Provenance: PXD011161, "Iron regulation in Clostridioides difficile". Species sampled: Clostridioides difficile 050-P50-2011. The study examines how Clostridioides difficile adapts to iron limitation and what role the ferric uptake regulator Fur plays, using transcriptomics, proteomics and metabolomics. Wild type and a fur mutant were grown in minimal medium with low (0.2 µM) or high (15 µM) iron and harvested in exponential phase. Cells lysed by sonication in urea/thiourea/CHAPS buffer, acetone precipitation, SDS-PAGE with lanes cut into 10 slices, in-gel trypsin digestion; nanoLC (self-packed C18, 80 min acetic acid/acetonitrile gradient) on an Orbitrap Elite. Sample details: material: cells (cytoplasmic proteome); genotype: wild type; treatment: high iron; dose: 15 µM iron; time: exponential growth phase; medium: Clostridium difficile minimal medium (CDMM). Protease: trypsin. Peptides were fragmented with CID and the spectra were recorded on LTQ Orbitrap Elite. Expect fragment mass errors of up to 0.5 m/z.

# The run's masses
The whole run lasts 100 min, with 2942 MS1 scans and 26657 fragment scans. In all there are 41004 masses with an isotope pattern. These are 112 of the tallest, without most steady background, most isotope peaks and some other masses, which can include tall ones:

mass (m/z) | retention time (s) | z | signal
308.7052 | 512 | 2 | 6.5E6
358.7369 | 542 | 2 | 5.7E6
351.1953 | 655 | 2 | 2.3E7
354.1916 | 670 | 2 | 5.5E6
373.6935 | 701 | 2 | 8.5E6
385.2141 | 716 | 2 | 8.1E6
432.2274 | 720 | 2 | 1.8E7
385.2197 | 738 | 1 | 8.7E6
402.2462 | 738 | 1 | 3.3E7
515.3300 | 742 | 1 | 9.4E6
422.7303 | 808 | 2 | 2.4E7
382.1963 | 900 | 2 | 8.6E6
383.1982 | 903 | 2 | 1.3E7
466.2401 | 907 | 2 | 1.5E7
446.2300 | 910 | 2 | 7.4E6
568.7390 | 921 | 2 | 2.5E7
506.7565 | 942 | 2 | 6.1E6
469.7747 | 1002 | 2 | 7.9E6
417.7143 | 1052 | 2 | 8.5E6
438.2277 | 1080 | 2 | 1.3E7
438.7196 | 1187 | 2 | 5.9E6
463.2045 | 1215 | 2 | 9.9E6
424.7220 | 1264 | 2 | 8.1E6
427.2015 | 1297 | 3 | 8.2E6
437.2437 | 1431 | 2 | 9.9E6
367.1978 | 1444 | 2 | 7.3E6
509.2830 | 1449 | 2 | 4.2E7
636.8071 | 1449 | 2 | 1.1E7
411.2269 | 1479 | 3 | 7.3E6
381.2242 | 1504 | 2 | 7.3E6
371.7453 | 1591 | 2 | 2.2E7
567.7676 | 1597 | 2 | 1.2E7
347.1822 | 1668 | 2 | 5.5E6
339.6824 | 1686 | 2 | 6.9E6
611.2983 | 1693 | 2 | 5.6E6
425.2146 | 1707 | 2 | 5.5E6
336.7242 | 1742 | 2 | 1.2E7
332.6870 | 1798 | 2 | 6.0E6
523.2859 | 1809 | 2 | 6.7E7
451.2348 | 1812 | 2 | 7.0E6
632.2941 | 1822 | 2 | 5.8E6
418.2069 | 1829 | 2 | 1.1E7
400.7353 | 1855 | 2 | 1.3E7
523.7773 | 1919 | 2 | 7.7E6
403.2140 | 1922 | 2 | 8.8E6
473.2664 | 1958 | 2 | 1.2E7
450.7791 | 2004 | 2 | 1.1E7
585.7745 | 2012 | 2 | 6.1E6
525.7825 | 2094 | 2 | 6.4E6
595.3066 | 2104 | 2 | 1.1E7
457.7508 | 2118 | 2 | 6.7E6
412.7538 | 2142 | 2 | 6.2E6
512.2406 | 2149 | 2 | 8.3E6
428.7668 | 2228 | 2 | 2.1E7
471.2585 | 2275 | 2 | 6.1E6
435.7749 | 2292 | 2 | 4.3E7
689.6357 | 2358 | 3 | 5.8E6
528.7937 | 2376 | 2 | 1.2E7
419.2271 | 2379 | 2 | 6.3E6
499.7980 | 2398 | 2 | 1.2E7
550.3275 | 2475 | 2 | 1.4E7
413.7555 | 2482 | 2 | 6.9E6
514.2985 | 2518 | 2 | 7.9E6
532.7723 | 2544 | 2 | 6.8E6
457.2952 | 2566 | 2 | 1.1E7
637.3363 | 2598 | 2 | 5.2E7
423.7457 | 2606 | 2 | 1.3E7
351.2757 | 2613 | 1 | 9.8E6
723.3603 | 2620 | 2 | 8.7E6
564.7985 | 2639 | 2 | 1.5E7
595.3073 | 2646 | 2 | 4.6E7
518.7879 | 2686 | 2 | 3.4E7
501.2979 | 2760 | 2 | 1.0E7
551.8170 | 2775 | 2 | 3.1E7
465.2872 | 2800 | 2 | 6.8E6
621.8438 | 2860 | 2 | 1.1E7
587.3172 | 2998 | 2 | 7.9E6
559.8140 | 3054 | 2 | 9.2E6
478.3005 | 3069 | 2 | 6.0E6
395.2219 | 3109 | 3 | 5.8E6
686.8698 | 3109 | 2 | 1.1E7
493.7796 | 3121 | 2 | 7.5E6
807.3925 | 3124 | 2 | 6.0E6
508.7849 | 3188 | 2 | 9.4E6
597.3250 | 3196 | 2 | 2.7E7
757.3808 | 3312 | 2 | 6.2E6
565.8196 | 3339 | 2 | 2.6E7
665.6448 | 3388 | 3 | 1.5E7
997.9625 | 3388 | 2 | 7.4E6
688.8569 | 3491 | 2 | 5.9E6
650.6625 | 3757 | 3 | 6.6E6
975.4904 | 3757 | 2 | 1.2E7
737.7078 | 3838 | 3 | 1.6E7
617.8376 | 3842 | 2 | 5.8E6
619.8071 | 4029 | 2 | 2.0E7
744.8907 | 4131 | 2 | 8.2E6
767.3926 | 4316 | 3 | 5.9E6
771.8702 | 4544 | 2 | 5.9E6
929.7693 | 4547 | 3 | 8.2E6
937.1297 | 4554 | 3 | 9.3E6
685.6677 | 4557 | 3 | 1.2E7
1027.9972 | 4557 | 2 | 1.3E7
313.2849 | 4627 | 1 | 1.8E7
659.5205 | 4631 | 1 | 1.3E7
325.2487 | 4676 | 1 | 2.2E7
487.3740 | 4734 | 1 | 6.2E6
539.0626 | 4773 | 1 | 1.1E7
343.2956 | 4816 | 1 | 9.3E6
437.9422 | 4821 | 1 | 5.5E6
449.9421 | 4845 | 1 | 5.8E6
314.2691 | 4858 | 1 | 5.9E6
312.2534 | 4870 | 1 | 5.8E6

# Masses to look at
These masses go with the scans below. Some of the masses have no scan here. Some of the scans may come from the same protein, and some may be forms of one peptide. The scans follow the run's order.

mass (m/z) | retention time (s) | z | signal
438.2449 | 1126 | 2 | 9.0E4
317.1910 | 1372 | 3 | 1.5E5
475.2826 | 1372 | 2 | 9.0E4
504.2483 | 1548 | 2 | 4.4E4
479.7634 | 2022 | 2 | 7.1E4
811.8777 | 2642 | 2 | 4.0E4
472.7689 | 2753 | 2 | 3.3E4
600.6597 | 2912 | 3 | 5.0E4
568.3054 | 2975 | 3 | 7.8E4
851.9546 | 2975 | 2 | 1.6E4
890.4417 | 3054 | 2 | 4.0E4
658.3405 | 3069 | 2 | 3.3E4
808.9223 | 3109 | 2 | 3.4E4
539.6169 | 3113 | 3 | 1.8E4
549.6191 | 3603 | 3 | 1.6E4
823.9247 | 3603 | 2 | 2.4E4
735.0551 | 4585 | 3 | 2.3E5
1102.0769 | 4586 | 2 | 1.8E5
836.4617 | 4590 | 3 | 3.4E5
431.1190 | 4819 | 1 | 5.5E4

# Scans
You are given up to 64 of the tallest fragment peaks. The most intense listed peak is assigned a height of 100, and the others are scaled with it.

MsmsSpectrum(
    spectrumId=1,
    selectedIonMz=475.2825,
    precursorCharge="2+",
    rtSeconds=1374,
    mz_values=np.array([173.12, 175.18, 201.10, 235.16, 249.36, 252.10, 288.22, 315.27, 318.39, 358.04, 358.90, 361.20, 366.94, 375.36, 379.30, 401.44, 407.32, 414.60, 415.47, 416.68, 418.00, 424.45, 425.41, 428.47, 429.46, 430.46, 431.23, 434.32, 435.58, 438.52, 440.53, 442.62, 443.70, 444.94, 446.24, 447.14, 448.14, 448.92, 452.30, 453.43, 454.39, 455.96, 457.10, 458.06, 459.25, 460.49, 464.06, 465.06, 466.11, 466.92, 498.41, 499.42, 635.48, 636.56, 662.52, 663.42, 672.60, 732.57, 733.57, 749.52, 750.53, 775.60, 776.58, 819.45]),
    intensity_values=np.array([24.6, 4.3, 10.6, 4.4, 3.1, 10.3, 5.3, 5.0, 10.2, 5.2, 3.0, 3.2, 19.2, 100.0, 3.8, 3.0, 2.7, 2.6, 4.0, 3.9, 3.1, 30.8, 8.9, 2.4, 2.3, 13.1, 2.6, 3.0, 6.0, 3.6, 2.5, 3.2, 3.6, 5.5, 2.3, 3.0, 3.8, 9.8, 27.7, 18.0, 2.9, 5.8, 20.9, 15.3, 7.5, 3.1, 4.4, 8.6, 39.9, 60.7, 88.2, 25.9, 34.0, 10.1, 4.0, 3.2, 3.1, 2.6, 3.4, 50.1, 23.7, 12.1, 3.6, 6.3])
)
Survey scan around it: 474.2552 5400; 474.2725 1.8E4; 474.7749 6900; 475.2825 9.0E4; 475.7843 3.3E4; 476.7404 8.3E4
Best candidate: TVNHPLIR, probability 99%
Fragment matches: 173.12 (a2), 175.18 (y1), 201.10 (b2), 288.22 (y2), 315.27 (b3), 318.39 (y5^2+), 375.36 (y6^2+), 401.44 (y3), 434.32 (b4-H2O), 452.30 (b4), 466.11 (p-H2O^2+), 498.41 (y4), 499.42 (y4 isotope), 635.48 (y5), 636.56 (y5 isotope), 662.52 (b6), 732.57 (y6-NH3), 749.52 (y6), 750.53 (y6 isotope), 775.60 (b7), 776.58 (b7 isotope)

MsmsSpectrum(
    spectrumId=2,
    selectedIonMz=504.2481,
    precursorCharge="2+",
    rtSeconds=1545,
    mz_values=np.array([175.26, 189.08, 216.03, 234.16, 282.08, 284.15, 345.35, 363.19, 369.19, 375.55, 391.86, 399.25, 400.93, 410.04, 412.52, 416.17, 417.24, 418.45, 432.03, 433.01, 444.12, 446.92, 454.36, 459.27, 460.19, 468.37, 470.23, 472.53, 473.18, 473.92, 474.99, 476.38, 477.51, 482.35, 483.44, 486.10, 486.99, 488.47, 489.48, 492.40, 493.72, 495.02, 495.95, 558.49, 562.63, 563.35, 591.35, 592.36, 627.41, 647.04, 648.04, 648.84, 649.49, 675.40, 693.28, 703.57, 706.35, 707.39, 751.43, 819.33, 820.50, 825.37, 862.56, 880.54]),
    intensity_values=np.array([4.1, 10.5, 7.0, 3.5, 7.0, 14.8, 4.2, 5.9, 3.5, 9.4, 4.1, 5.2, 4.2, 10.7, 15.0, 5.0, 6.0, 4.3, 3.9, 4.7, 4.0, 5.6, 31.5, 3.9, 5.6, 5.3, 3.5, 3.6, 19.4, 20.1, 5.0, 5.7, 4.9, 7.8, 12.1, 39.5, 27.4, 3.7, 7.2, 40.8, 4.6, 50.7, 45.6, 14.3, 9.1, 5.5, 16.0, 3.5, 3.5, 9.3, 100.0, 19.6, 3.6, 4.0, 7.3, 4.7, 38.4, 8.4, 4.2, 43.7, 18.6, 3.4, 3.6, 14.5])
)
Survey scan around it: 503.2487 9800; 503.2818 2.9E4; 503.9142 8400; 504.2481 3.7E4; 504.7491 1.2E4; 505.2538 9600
Best candidate: TSIDVEESK, probability 99%
Fragment matches: 189.08 (b2), 234.16 (y2), 284.15 (b3-H2O), 363.19 (y3), 399.25 (b4-H2O), 417.24 (b4), 492.40 (y4), 495.02 (p-H2O^2+), 591.35 (y5), 592.36 (y5 isotope), 627.41 (b6-H2O), 706.35 (y6), 707.39 (y6 isotope), 819.33 (y7), 820.50 (y7 isotope)

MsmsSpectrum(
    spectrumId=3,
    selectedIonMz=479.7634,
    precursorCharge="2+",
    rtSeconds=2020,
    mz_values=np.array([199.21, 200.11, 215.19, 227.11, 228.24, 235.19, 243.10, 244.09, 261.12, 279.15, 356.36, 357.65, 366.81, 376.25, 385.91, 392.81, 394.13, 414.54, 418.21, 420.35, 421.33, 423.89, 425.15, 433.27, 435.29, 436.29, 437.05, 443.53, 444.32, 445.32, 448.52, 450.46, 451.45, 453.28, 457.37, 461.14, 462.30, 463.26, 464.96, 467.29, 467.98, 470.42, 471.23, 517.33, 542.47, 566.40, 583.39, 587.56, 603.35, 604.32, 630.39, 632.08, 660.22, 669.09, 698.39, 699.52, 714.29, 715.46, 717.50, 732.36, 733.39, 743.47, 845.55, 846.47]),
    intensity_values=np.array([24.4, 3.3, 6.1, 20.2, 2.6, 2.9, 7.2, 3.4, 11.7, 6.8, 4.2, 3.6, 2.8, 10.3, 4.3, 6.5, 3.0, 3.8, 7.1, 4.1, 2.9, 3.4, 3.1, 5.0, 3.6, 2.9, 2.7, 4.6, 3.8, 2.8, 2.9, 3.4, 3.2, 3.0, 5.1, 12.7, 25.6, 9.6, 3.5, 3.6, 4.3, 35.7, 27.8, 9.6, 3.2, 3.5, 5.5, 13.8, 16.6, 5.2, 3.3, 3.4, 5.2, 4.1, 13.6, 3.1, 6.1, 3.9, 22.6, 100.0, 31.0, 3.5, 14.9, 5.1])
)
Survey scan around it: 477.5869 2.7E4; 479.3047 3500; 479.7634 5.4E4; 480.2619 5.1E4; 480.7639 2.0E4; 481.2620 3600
Best candidate: ILENIDNK, probability 99%
Fragment matches: 199.21 (a2), 227.11 (b2), 261.12 (y2), 356.36 (b3), 376.25 (y3), 453.28 (b4-NH3), 566.40 (b5-NH3), 583.39 (b5), 603.35 (y5), 604.32 (y5 isotope), 698.39 (b6), 699.52 (b6 isotope), 732.36 (y6), 733.39 (y6 isotope), 845.55 (y7), 846.47 (y7 isotope)

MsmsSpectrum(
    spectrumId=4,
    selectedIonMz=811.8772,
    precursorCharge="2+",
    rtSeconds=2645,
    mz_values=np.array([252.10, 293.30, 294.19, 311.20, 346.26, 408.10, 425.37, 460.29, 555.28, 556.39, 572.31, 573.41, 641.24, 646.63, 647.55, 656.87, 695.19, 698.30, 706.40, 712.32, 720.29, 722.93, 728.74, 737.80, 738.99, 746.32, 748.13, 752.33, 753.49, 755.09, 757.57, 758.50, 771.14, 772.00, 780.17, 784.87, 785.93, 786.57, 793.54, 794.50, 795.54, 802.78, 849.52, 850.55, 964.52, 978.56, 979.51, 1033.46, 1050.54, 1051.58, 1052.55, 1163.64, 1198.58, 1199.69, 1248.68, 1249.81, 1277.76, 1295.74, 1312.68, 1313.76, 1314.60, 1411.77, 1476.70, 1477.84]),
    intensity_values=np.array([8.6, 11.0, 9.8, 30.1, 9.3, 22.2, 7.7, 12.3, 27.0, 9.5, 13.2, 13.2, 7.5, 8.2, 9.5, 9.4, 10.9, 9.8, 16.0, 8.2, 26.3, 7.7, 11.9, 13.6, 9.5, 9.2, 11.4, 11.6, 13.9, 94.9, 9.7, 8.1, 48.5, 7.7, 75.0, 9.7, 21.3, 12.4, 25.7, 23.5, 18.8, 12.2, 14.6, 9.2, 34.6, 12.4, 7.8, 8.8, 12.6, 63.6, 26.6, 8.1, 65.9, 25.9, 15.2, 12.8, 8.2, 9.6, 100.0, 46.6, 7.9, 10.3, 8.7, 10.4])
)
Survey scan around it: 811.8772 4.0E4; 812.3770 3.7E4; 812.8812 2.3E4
Best candidate: NPVNFSDEM[+15.9949]LNQAK, probability 99%
Fragment matches: 293.30 (b3-H2O), 311.20 (b3), 346.26 (y3), 460.29 (y4), 555.28 (b5-NH3), 572.31 (b5), 573.41 (y5), 641.24 (b6-H2O), 656.87 (y11^2+), 706.40 (y12^2+), 720.29 (y6), 755.09 (y13^2+), 849.52 (y7), 850.55 (y7 isotope), 964.52 (y8), 1033.46 (b9-NH3), 1050.54 (b9), 1051.58 (y9), 1052.55 (y9 isotope), 1163.64 (b10), 1198.58 (y10), 1199.69 (y10 isotope), 1277.76 (b11), 1312.68 (y11), 1313.76 (y11 isotope), 1411.77 (y12), 1476.70 (b13)

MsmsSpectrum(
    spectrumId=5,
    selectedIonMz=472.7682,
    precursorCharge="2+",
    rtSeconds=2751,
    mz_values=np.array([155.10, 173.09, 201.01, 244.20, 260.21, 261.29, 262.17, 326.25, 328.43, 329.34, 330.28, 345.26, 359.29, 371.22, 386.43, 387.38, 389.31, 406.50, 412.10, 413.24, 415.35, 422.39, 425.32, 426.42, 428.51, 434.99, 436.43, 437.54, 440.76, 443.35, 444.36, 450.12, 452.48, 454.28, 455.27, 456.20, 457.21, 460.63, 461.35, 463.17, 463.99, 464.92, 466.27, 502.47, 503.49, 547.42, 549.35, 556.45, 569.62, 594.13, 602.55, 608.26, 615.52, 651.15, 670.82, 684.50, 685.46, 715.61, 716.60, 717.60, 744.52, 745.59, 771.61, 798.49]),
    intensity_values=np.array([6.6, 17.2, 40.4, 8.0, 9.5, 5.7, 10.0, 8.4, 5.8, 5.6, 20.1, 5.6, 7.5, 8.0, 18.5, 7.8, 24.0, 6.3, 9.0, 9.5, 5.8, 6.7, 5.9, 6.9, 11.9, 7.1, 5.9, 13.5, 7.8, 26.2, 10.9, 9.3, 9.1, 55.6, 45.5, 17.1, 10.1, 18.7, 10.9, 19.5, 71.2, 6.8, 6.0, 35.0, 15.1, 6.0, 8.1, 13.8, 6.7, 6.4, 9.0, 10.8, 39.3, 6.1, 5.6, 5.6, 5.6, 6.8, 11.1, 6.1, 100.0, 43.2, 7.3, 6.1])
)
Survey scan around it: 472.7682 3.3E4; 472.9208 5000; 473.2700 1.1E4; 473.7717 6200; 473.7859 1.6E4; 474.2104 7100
Best candidate: AEEIIELK, probability 99%
Fragment matches: 201.01 (b2), 260.21 (y2), 330.28 (b3), 389.31 (y3), 415.35 (a4), 425.32 (b4-H2O), 437.54 (y7^2+), 443.35 (b4), 444.36 (b4 isotope), 463.99 (p-H2O^2+), 502.47 (y4), 503.49 (y4 isotope), 556.45 (b5), 615.52 (y5), 685.46 (b6), 744.52 (y6), 745.59 (y6 isotope), 798.49 (b7)

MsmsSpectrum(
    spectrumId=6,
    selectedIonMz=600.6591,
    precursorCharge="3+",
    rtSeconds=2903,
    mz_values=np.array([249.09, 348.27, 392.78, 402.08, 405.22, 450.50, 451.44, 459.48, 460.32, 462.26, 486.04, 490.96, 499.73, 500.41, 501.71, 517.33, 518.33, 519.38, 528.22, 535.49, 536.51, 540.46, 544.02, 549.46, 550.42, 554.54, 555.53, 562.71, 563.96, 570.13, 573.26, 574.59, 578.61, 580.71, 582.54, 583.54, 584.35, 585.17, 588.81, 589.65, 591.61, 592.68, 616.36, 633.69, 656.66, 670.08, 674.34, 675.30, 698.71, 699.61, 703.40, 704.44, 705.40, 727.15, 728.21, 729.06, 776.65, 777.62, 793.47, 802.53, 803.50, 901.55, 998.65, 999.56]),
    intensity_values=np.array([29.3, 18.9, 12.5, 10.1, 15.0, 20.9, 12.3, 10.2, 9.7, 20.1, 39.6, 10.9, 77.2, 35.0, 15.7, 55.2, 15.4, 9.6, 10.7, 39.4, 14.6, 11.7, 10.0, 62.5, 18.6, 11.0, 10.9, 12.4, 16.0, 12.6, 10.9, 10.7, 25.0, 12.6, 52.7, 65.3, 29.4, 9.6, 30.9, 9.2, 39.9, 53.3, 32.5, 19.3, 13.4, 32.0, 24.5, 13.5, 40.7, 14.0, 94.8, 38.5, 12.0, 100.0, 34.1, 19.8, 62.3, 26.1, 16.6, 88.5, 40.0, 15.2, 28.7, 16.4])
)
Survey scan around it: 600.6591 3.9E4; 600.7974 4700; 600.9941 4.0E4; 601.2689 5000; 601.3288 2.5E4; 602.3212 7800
Best candidate: [-17.0265]-QHVGGPDKPVVSVGDVVK, probability 99%
Fragment matches: 249.09 (b2), 348.27 (b3), 405.22 (b4), 450.50 (b9^2+), 460.32 (y4), 462.26 (b5), 486.04 (b15^3+), 490.96 (b10-H2O^2+ or y10-H2O^2+), 499.73 (b10^2+ or y10^2+), 517.33 (y5), 518.33 (y5 isotope), 540.46 (b11-H2O^2+), 549.46 (b11^2+), 563.96 (y11^2+ or y17^3+), 592.68 (b12^2+), 616.36 (y6), 670.08 (y13^2+), 674.34 (b7), 675.30 (b7 isotope), 698.71 (y14^2+), 703.40 (y7), 704.44 (y7 isotope), 727.15 (y15^2+), 776.65 (y16^2+), 802.53 (y8), 803.50 (y8 isotope), 901.55 (y9), 998.65 (y10), 999.56 (y10 isotope)

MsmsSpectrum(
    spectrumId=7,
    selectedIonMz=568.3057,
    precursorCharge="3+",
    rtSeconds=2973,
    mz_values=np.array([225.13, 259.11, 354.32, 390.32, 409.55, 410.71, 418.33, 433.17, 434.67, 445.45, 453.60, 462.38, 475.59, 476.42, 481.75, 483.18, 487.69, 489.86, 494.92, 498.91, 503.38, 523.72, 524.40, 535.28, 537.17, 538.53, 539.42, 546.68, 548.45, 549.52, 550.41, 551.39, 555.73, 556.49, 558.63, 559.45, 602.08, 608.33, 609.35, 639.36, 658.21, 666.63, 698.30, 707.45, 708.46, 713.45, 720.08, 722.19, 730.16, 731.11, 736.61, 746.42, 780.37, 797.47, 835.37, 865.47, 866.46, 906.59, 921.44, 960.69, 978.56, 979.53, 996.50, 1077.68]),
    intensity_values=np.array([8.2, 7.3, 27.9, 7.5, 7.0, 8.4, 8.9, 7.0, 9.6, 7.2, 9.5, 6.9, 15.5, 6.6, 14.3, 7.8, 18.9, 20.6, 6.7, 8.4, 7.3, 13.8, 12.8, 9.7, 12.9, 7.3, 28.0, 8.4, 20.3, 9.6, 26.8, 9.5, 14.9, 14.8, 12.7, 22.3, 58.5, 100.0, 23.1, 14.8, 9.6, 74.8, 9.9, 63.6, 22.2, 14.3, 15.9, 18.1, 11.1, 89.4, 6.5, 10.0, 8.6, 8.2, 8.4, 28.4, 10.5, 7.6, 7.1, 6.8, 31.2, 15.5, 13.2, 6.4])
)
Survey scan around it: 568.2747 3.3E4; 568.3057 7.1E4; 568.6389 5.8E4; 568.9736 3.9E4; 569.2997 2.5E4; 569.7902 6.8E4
Best candidate: EIEERPEIVYQGIK, probability 99%
Fragment matches: 225.13 (b2-H2O), 354.32 (y6^2+ or b3-H2O), 410.71 (y7^2+), 433.17 (b7-H2O^2+), 445.45 (y4), 475.59 (y8^2+), 483.18 (b4-H2O), 489.86 (b8-H2O^2+), 498.91 (b8^2+), 523.72 (y9^2+), 539.42 (b9-H2O^2+), 548.45 (b9^2+), 602.08 (y10^2+), 608.33 (y5), 609.35 (y5 isotope), 639.36 (b5-H2O), 666.63 (y11^2+), 707.45 (y6), 708.46 (y6 isotope), 713.45 (b12-H2O^2+), 731.11 (y12^2+), 978.56 (b8-H2O), 979.53 (b8-H2O isotope), 996.50 (b8), 1077.68 (b9-H2O)

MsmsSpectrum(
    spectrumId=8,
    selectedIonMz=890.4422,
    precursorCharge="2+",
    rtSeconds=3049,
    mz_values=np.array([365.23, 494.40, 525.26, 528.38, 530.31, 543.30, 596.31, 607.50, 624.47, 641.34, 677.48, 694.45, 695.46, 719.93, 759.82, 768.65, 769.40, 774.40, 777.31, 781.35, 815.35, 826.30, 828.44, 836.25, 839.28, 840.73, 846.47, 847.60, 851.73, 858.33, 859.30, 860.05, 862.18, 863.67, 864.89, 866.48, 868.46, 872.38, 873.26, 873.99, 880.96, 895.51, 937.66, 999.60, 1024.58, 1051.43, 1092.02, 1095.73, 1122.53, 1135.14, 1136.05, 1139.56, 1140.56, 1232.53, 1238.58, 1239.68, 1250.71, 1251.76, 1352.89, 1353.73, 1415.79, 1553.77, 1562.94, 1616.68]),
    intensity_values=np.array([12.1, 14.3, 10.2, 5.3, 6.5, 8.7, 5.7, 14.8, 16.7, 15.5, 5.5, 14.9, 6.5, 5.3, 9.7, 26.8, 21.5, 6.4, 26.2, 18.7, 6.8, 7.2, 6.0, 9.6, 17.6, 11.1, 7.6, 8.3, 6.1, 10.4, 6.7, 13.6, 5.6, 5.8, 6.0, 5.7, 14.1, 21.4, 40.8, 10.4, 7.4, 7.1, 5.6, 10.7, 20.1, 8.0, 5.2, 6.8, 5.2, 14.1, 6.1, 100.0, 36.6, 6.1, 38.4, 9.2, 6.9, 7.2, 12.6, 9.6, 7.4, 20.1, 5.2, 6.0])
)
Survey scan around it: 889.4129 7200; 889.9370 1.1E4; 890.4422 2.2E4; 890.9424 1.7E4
Best candidate: LINSNVDENSSLEFAK, probability 99%
Fragment matches: 365.23 (y3), 494.40 (y4), 525.26 (b5-NH3), 607.50 (y5), 624.47 (b6-NH3), 641.34 (b6), 694.45 (y6), 695.46 (y6 isotope), 768.65 (y14-H2O^2+), 777.31 (y14^2+), 781.35 (y7), 868.46 (b8-NH3), 895.51 (y8), 999.60 (b9), 1024.58 (y9), 1122.53 (y10-NH3), 1139.56 (y10), 1140.56 (y10 isotope), 1238.58 (y11), 1239.68 (y11 isotope), 1352.89 (y12), 1353.73 (y12 isotope), 1415.79 (b13), 1553.77 (y14), 1562.94 (b14), 1616.68 (b15-NH3)

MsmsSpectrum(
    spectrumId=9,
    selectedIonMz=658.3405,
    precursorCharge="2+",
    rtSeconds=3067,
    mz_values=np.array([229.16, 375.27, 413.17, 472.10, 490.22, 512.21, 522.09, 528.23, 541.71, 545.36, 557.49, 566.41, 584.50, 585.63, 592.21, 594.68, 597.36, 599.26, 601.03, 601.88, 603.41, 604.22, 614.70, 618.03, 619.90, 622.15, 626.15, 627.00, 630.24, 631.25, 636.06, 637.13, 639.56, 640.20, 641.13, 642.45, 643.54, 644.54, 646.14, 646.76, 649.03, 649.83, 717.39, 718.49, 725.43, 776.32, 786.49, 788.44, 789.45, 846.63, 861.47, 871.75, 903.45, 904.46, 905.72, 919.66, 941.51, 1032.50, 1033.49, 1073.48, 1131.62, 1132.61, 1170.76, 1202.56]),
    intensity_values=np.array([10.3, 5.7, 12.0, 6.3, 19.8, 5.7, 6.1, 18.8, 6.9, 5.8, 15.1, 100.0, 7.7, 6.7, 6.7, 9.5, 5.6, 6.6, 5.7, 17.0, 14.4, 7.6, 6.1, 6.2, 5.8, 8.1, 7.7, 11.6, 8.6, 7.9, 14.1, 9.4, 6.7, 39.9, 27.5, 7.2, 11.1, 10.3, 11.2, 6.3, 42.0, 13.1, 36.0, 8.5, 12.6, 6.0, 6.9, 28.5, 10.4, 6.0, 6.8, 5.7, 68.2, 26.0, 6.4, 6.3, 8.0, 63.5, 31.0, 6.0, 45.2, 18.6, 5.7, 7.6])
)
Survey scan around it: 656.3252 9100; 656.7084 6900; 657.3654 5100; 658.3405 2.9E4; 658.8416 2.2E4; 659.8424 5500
Best candidate: LAVEDANLDLDK, probability 99%
Fragment matches: 375.27 (y3), 413.17 (b4), 490.22 (y4), 528.23 (b5), 557.49 (y10-H2O^2+), 566.41 (y10^2+), 599.26 (b6), 601.88 (y11^2+), 603.41 (y5), 604.22 (y5 isotope), 649.03 (p-H2O^2+), 717.39 (y6), 718.49 (y6 isotope), 788.44 (y7), 789.45 (y7 isotope), 903.45 (y8), 904.46 (y8 isotope), 941.51 (b9), 1032.50 (y9), 1033.49 (y9 isotope), 1131.62 (y10), 1132.61 (y10 isotope), 1202.56 (y11)

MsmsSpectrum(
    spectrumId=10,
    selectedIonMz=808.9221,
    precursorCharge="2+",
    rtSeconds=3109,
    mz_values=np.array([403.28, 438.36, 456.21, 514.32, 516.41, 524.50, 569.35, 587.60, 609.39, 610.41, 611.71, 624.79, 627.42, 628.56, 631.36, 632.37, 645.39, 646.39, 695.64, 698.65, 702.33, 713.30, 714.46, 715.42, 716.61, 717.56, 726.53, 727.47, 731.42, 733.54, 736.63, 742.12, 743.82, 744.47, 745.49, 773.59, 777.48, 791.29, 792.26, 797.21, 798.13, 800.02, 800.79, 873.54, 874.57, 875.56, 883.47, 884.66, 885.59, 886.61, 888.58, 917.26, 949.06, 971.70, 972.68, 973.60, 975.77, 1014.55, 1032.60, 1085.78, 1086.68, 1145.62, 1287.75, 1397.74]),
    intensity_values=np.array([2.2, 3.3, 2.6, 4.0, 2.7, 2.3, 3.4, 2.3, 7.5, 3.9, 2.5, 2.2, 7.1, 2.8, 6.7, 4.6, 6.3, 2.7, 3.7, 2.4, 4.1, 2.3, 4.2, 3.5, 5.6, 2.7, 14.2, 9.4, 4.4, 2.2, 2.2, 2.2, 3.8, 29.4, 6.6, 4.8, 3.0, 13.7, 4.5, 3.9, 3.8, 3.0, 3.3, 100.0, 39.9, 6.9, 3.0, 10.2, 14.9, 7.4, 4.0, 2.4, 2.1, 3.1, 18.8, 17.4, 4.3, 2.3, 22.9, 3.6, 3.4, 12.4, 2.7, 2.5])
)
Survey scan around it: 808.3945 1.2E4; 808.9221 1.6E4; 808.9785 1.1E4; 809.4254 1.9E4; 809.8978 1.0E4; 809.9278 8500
Best candidate: EISDSLVPTEQSAIK, probability 90%
Fragment matches: 514.32 (b5-H2O), 627.42 (b6-H2O), 628.56 (b6-H2O isotope), 645.39 (b6), 646.39 (b6 isotope), 726.53 (b7-H2O), 744.47 (b7), 745.49 (b7 isotope), 873.54 (y8), 874.57 (y8 isotope), 972.68 (y9), 1085.78 (y10), 1287.75 (y12)

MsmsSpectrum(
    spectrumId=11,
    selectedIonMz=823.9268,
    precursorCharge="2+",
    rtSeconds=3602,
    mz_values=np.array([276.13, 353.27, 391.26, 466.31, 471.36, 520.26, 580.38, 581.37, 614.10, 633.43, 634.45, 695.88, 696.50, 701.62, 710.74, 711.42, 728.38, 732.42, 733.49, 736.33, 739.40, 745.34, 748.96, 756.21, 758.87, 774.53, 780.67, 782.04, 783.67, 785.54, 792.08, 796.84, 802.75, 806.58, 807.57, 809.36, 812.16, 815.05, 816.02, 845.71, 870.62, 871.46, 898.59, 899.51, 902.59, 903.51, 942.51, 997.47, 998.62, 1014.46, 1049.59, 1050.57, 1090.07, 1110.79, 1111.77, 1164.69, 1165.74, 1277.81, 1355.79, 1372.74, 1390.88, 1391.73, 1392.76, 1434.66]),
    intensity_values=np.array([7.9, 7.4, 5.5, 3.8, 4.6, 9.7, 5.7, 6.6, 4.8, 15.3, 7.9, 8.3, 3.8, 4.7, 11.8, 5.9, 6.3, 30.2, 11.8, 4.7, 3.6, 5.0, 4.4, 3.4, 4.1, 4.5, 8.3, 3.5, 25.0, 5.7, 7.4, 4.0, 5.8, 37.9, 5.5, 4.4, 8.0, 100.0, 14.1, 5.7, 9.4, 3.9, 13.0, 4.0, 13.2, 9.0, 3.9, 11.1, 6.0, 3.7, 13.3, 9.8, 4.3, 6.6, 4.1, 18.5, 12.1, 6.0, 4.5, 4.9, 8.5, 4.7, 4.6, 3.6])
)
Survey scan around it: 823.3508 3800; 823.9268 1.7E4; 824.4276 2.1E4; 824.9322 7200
Best candidate: QQLLDM[+15.9949]GIVLEDTR, probability 99%
Fragment matches: 276.13 (y2), 353.27 (b3-NH3), 391.26 (y3), 466.31 (b4-NH3), 520.26 (y4), 580.38 (b5-H2O), 581.37 (b5-NH3), 633.43 (y5), 634.45 (y5 isotope), 695.88 (y12^2+), 728.38 (b6-NH3), 732.42 (y6), 733.49 (y6 isotope), 745.34 (b6), 774.53 (a7), 785.54 (b7-NH3), 815.05 (p-H2O^2+), 898.59 (b8-NH3), 899.51 (b8-NH3 isotope), 902.59 (y8), 903.51 (y8 isotope), 997.47 (b9-NH3), 998.62 (b9-NH3 isotope), 1014.46 (b9), 1049.59 (y9), 1050.57 (y9 isotope), 1110.79 (b10-NH3), 1111.77 (b10-NH3 isotope), 1164.69 (y10), 1165.74 (y10 isotope), 1277.81 (y11), 1372.74 (y12-H2O), 1390.88 (y12), 1391.73 (y12 isotope)

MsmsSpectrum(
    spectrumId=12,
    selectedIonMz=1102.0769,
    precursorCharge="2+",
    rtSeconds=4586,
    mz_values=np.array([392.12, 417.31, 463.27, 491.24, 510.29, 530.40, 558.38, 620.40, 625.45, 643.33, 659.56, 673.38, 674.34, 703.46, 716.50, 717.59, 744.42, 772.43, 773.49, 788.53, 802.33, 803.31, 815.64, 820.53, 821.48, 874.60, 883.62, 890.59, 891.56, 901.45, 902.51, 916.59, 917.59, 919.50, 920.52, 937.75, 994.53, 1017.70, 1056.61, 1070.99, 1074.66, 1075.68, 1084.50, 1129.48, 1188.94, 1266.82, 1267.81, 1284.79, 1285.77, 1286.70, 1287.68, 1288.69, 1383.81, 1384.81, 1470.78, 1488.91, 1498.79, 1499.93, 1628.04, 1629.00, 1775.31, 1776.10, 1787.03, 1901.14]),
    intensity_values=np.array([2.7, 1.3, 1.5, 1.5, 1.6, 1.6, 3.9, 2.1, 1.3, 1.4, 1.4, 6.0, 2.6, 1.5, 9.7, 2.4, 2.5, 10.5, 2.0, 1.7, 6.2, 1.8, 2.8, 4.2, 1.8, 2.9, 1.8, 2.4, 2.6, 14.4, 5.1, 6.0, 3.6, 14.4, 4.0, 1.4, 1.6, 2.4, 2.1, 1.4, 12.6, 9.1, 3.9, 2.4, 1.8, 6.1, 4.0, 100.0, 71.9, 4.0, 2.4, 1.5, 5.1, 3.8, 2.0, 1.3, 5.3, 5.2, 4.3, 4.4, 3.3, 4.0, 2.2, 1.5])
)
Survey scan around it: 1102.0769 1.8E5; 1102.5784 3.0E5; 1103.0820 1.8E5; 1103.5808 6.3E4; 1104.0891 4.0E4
Best candidate: ESIVFEDVPIGTTVGELIER, probability 99%
Fragment matches: 417.31 (y3), 530.40 (y4), 558.38 (b5-H2O), 716.50 (y6), 717.59 (y6 isotope), 802.33 (b7-H2O), 803.31 (b7-H2O isotope), 815.64 (y7), 820.53 (b7), 821.48 (b7 isotope), 891.56 (a8), 901.45 (b8-H2O), 916.59 (y8), 917.59 (y8 isotope), 919.50 (b8), 920.52 (b8 isotope), 1017.70 (y9), 1056.61 (y10-H2O), 1074.66 (y10), 1075.68 (y10 isotope), 1266.82 (y12-H2O), 1284.79 (y12), 1285.77 (y12 isotope), 1287.68 (b12), 1288.69 (b12 isotope), 1383.81 (y13), 1384.81 (y13 isotope), 1470.78 (b14-NH3), 1498.79 (y14), 1499.93 (y14 isotope), 1628.04 (y15), 1629.00 (y15 isotope), 1787.03 (b17)

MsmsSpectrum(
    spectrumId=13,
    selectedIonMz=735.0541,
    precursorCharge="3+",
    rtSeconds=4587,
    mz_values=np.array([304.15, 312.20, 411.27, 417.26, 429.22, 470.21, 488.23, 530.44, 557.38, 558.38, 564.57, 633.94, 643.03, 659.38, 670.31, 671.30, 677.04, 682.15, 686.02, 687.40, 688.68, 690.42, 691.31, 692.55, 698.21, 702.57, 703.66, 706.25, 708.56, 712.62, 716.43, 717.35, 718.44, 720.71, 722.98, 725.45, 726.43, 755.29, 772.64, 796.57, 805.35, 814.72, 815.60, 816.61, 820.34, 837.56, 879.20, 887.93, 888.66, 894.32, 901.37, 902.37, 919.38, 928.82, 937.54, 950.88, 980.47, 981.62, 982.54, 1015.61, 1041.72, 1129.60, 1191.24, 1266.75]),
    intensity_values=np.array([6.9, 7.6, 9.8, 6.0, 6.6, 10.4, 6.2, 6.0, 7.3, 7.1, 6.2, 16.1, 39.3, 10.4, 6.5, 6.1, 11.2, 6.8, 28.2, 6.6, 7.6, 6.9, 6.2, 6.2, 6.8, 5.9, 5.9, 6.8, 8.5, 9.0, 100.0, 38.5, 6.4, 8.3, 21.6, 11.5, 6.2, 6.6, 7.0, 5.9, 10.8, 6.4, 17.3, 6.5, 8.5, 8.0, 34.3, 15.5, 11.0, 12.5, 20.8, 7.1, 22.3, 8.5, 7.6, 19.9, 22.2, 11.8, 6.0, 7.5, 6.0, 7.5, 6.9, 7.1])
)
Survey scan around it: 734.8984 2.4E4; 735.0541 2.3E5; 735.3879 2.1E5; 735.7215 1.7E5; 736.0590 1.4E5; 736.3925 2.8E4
Same neutral mass as scan 12, in a different charge state and at about the same time. The peaks in common include scan 12's b7, b8, y3, y4, y6 and y7.
Best candidate: ESIVFEDVPIGTTVGELIER, probability 99%
Fragment matches: 304.15 (y2), 312.20 (b3-H2O), 411.27 (b4-H2O), 417.26 (y3), 429.22 (b4), 530.44 (y4), 633.94 (y12-H2O^2+), 643.03 (y12^2+), 659.38 (y5), 686.02 (b13-H2O^2+), 687.40 (b6-H2O), 716.43 (y6), 717.35 (y6 isotope), 814.72 (y15^2+), 815.60 (y7), 816.61 (y7 isotope), 820.34 (b7), 837.56 (b16^2+), 879.20 (y16-H2O^2+), 887.93 (y16^2+), 894.32 (b17^2+), 901.37 (b8-H2O), 902.37 (b8-H2O isotope), 919.38 (b8), 937.54 (y17^2+), 950.88 (b18^2+), 1129.60 (b10), 1266.75 (y12-H2O)

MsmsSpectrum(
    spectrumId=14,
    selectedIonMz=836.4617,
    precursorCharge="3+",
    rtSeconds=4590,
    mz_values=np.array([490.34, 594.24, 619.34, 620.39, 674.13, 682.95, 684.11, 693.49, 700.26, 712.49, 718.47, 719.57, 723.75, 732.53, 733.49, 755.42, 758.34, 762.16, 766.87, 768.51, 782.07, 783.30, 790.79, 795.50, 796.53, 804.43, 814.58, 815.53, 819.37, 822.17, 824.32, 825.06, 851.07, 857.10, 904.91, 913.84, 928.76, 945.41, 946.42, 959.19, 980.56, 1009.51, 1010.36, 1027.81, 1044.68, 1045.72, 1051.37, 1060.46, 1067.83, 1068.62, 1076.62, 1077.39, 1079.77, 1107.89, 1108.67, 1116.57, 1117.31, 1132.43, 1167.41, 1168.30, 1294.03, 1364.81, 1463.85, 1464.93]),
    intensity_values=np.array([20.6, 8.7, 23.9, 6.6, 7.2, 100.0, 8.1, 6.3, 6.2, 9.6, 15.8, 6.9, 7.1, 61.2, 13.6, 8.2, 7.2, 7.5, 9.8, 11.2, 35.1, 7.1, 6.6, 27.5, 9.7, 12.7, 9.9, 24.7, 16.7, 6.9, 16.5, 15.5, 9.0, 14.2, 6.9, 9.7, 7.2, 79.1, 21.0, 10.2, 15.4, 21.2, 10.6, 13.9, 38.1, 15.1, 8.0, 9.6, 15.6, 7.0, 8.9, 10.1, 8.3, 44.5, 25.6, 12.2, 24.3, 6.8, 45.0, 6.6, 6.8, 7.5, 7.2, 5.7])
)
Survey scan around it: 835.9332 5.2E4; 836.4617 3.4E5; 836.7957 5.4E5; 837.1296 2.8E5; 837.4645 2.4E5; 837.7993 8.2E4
Best candidate: LLEPTQLPSEANAVVINVETLTR, probability 99%
Fragment matches: 490.34 (y4), 619.34 (y5), 620.39 (y5 isotope), 674.13 (b13-H2O^2+), 682.95 (b13^2+), 718.47 (y6), 719.57 (y6 isotope), 732.53 (b14^2+), 782.07 (b15^2+), 795.50 (b7), 796.53 (b7 isotope), 814.58 (y7-H2O), 815.53 (y7-NH3), 857.10 (y16^2+), 913.84 (y17^2+), 945.41 (b18^2+ or y8), 1009.51 (b19^2+), 1044.68 (y9), 1045.72 (y9 isotope), 1060.46 (b20^2+), 1067.83 (y20-H2O^2+), 1076.62 (y20^2+), 1107.89 (b21-H2O^2+), 1116.57 (b21^2+), 1167.41 (b22^2+), 1364.81 (b13), 1463.85 (b14), 1464.93 (b14 isotope)

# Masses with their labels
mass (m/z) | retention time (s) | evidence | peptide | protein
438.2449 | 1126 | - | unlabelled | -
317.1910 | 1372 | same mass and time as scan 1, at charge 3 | TVNHPLIR | prdC
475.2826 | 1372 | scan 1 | TVNHPLIR | prdC
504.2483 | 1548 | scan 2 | TSIDVEESK | tap
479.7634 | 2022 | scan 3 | ILENIDNK | nadA
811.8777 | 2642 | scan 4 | NPVNFSDEM[+15.9949]LNQAK | cysS
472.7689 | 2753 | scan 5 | AEEIIELK | nadA
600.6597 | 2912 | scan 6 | [-17.0265]-QHVGGPDKPVVSVGDVVK | prdC
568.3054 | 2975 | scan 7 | EIEERPEIVYQGIK | prdC
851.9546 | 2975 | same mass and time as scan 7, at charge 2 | EIEERPEIVYQGIK | prdC
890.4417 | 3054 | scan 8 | LINSNVDENSSLEFAK | cysS
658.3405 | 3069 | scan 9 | LAVEDANLDLDK | fabF
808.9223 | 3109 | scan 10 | EISDSLVPTEQSAIK | tap
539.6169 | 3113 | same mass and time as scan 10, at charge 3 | EISDSLVPTEQSAIK | tap
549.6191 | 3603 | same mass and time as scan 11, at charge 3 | QQLLDM[+15.9949]GIVLEDTR | cysS
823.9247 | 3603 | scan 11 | QQLLDM[+15.9949]GIVLEDTR | cysS
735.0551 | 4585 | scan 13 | ESIVFEDVPIGTTVGELIER | prdC
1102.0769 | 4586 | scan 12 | ESIVFEDVPIGTTVGELIER | prdC
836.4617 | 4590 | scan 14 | LLEPTQLPSEANAVVINVETLTR | prdC
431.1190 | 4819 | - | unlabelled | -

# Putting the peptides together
- Scans 1, 6, 7, 12, 13 and 14: 5 peptides of Electron transfer protein (prdC, A0AAX3H034). These scans cover residues 11-28, 128-141, 202-224, 251-270 and 419-426 of its 437 residues.
- Scans 2 and 10: 2 peptides of Methyl-accepting chemotaxis receptor,MCP family (tap, A0AB74R775). These scans cover residues 116-130 and 232-240 of its 567 residues.
- Scans 3 and 5: 2 peptides of Quinolinate synthase (nadA, Q185P4). These scans cover residues 134-141 and 179-186 of its 304 residues.
- Scans 4, 8 and 11: 3 peptides of Cysteine--tRNA ligase (cysS, Q18CD5). These scans cover residues 298-311, 377-392 and 444-457 of its 465 residues.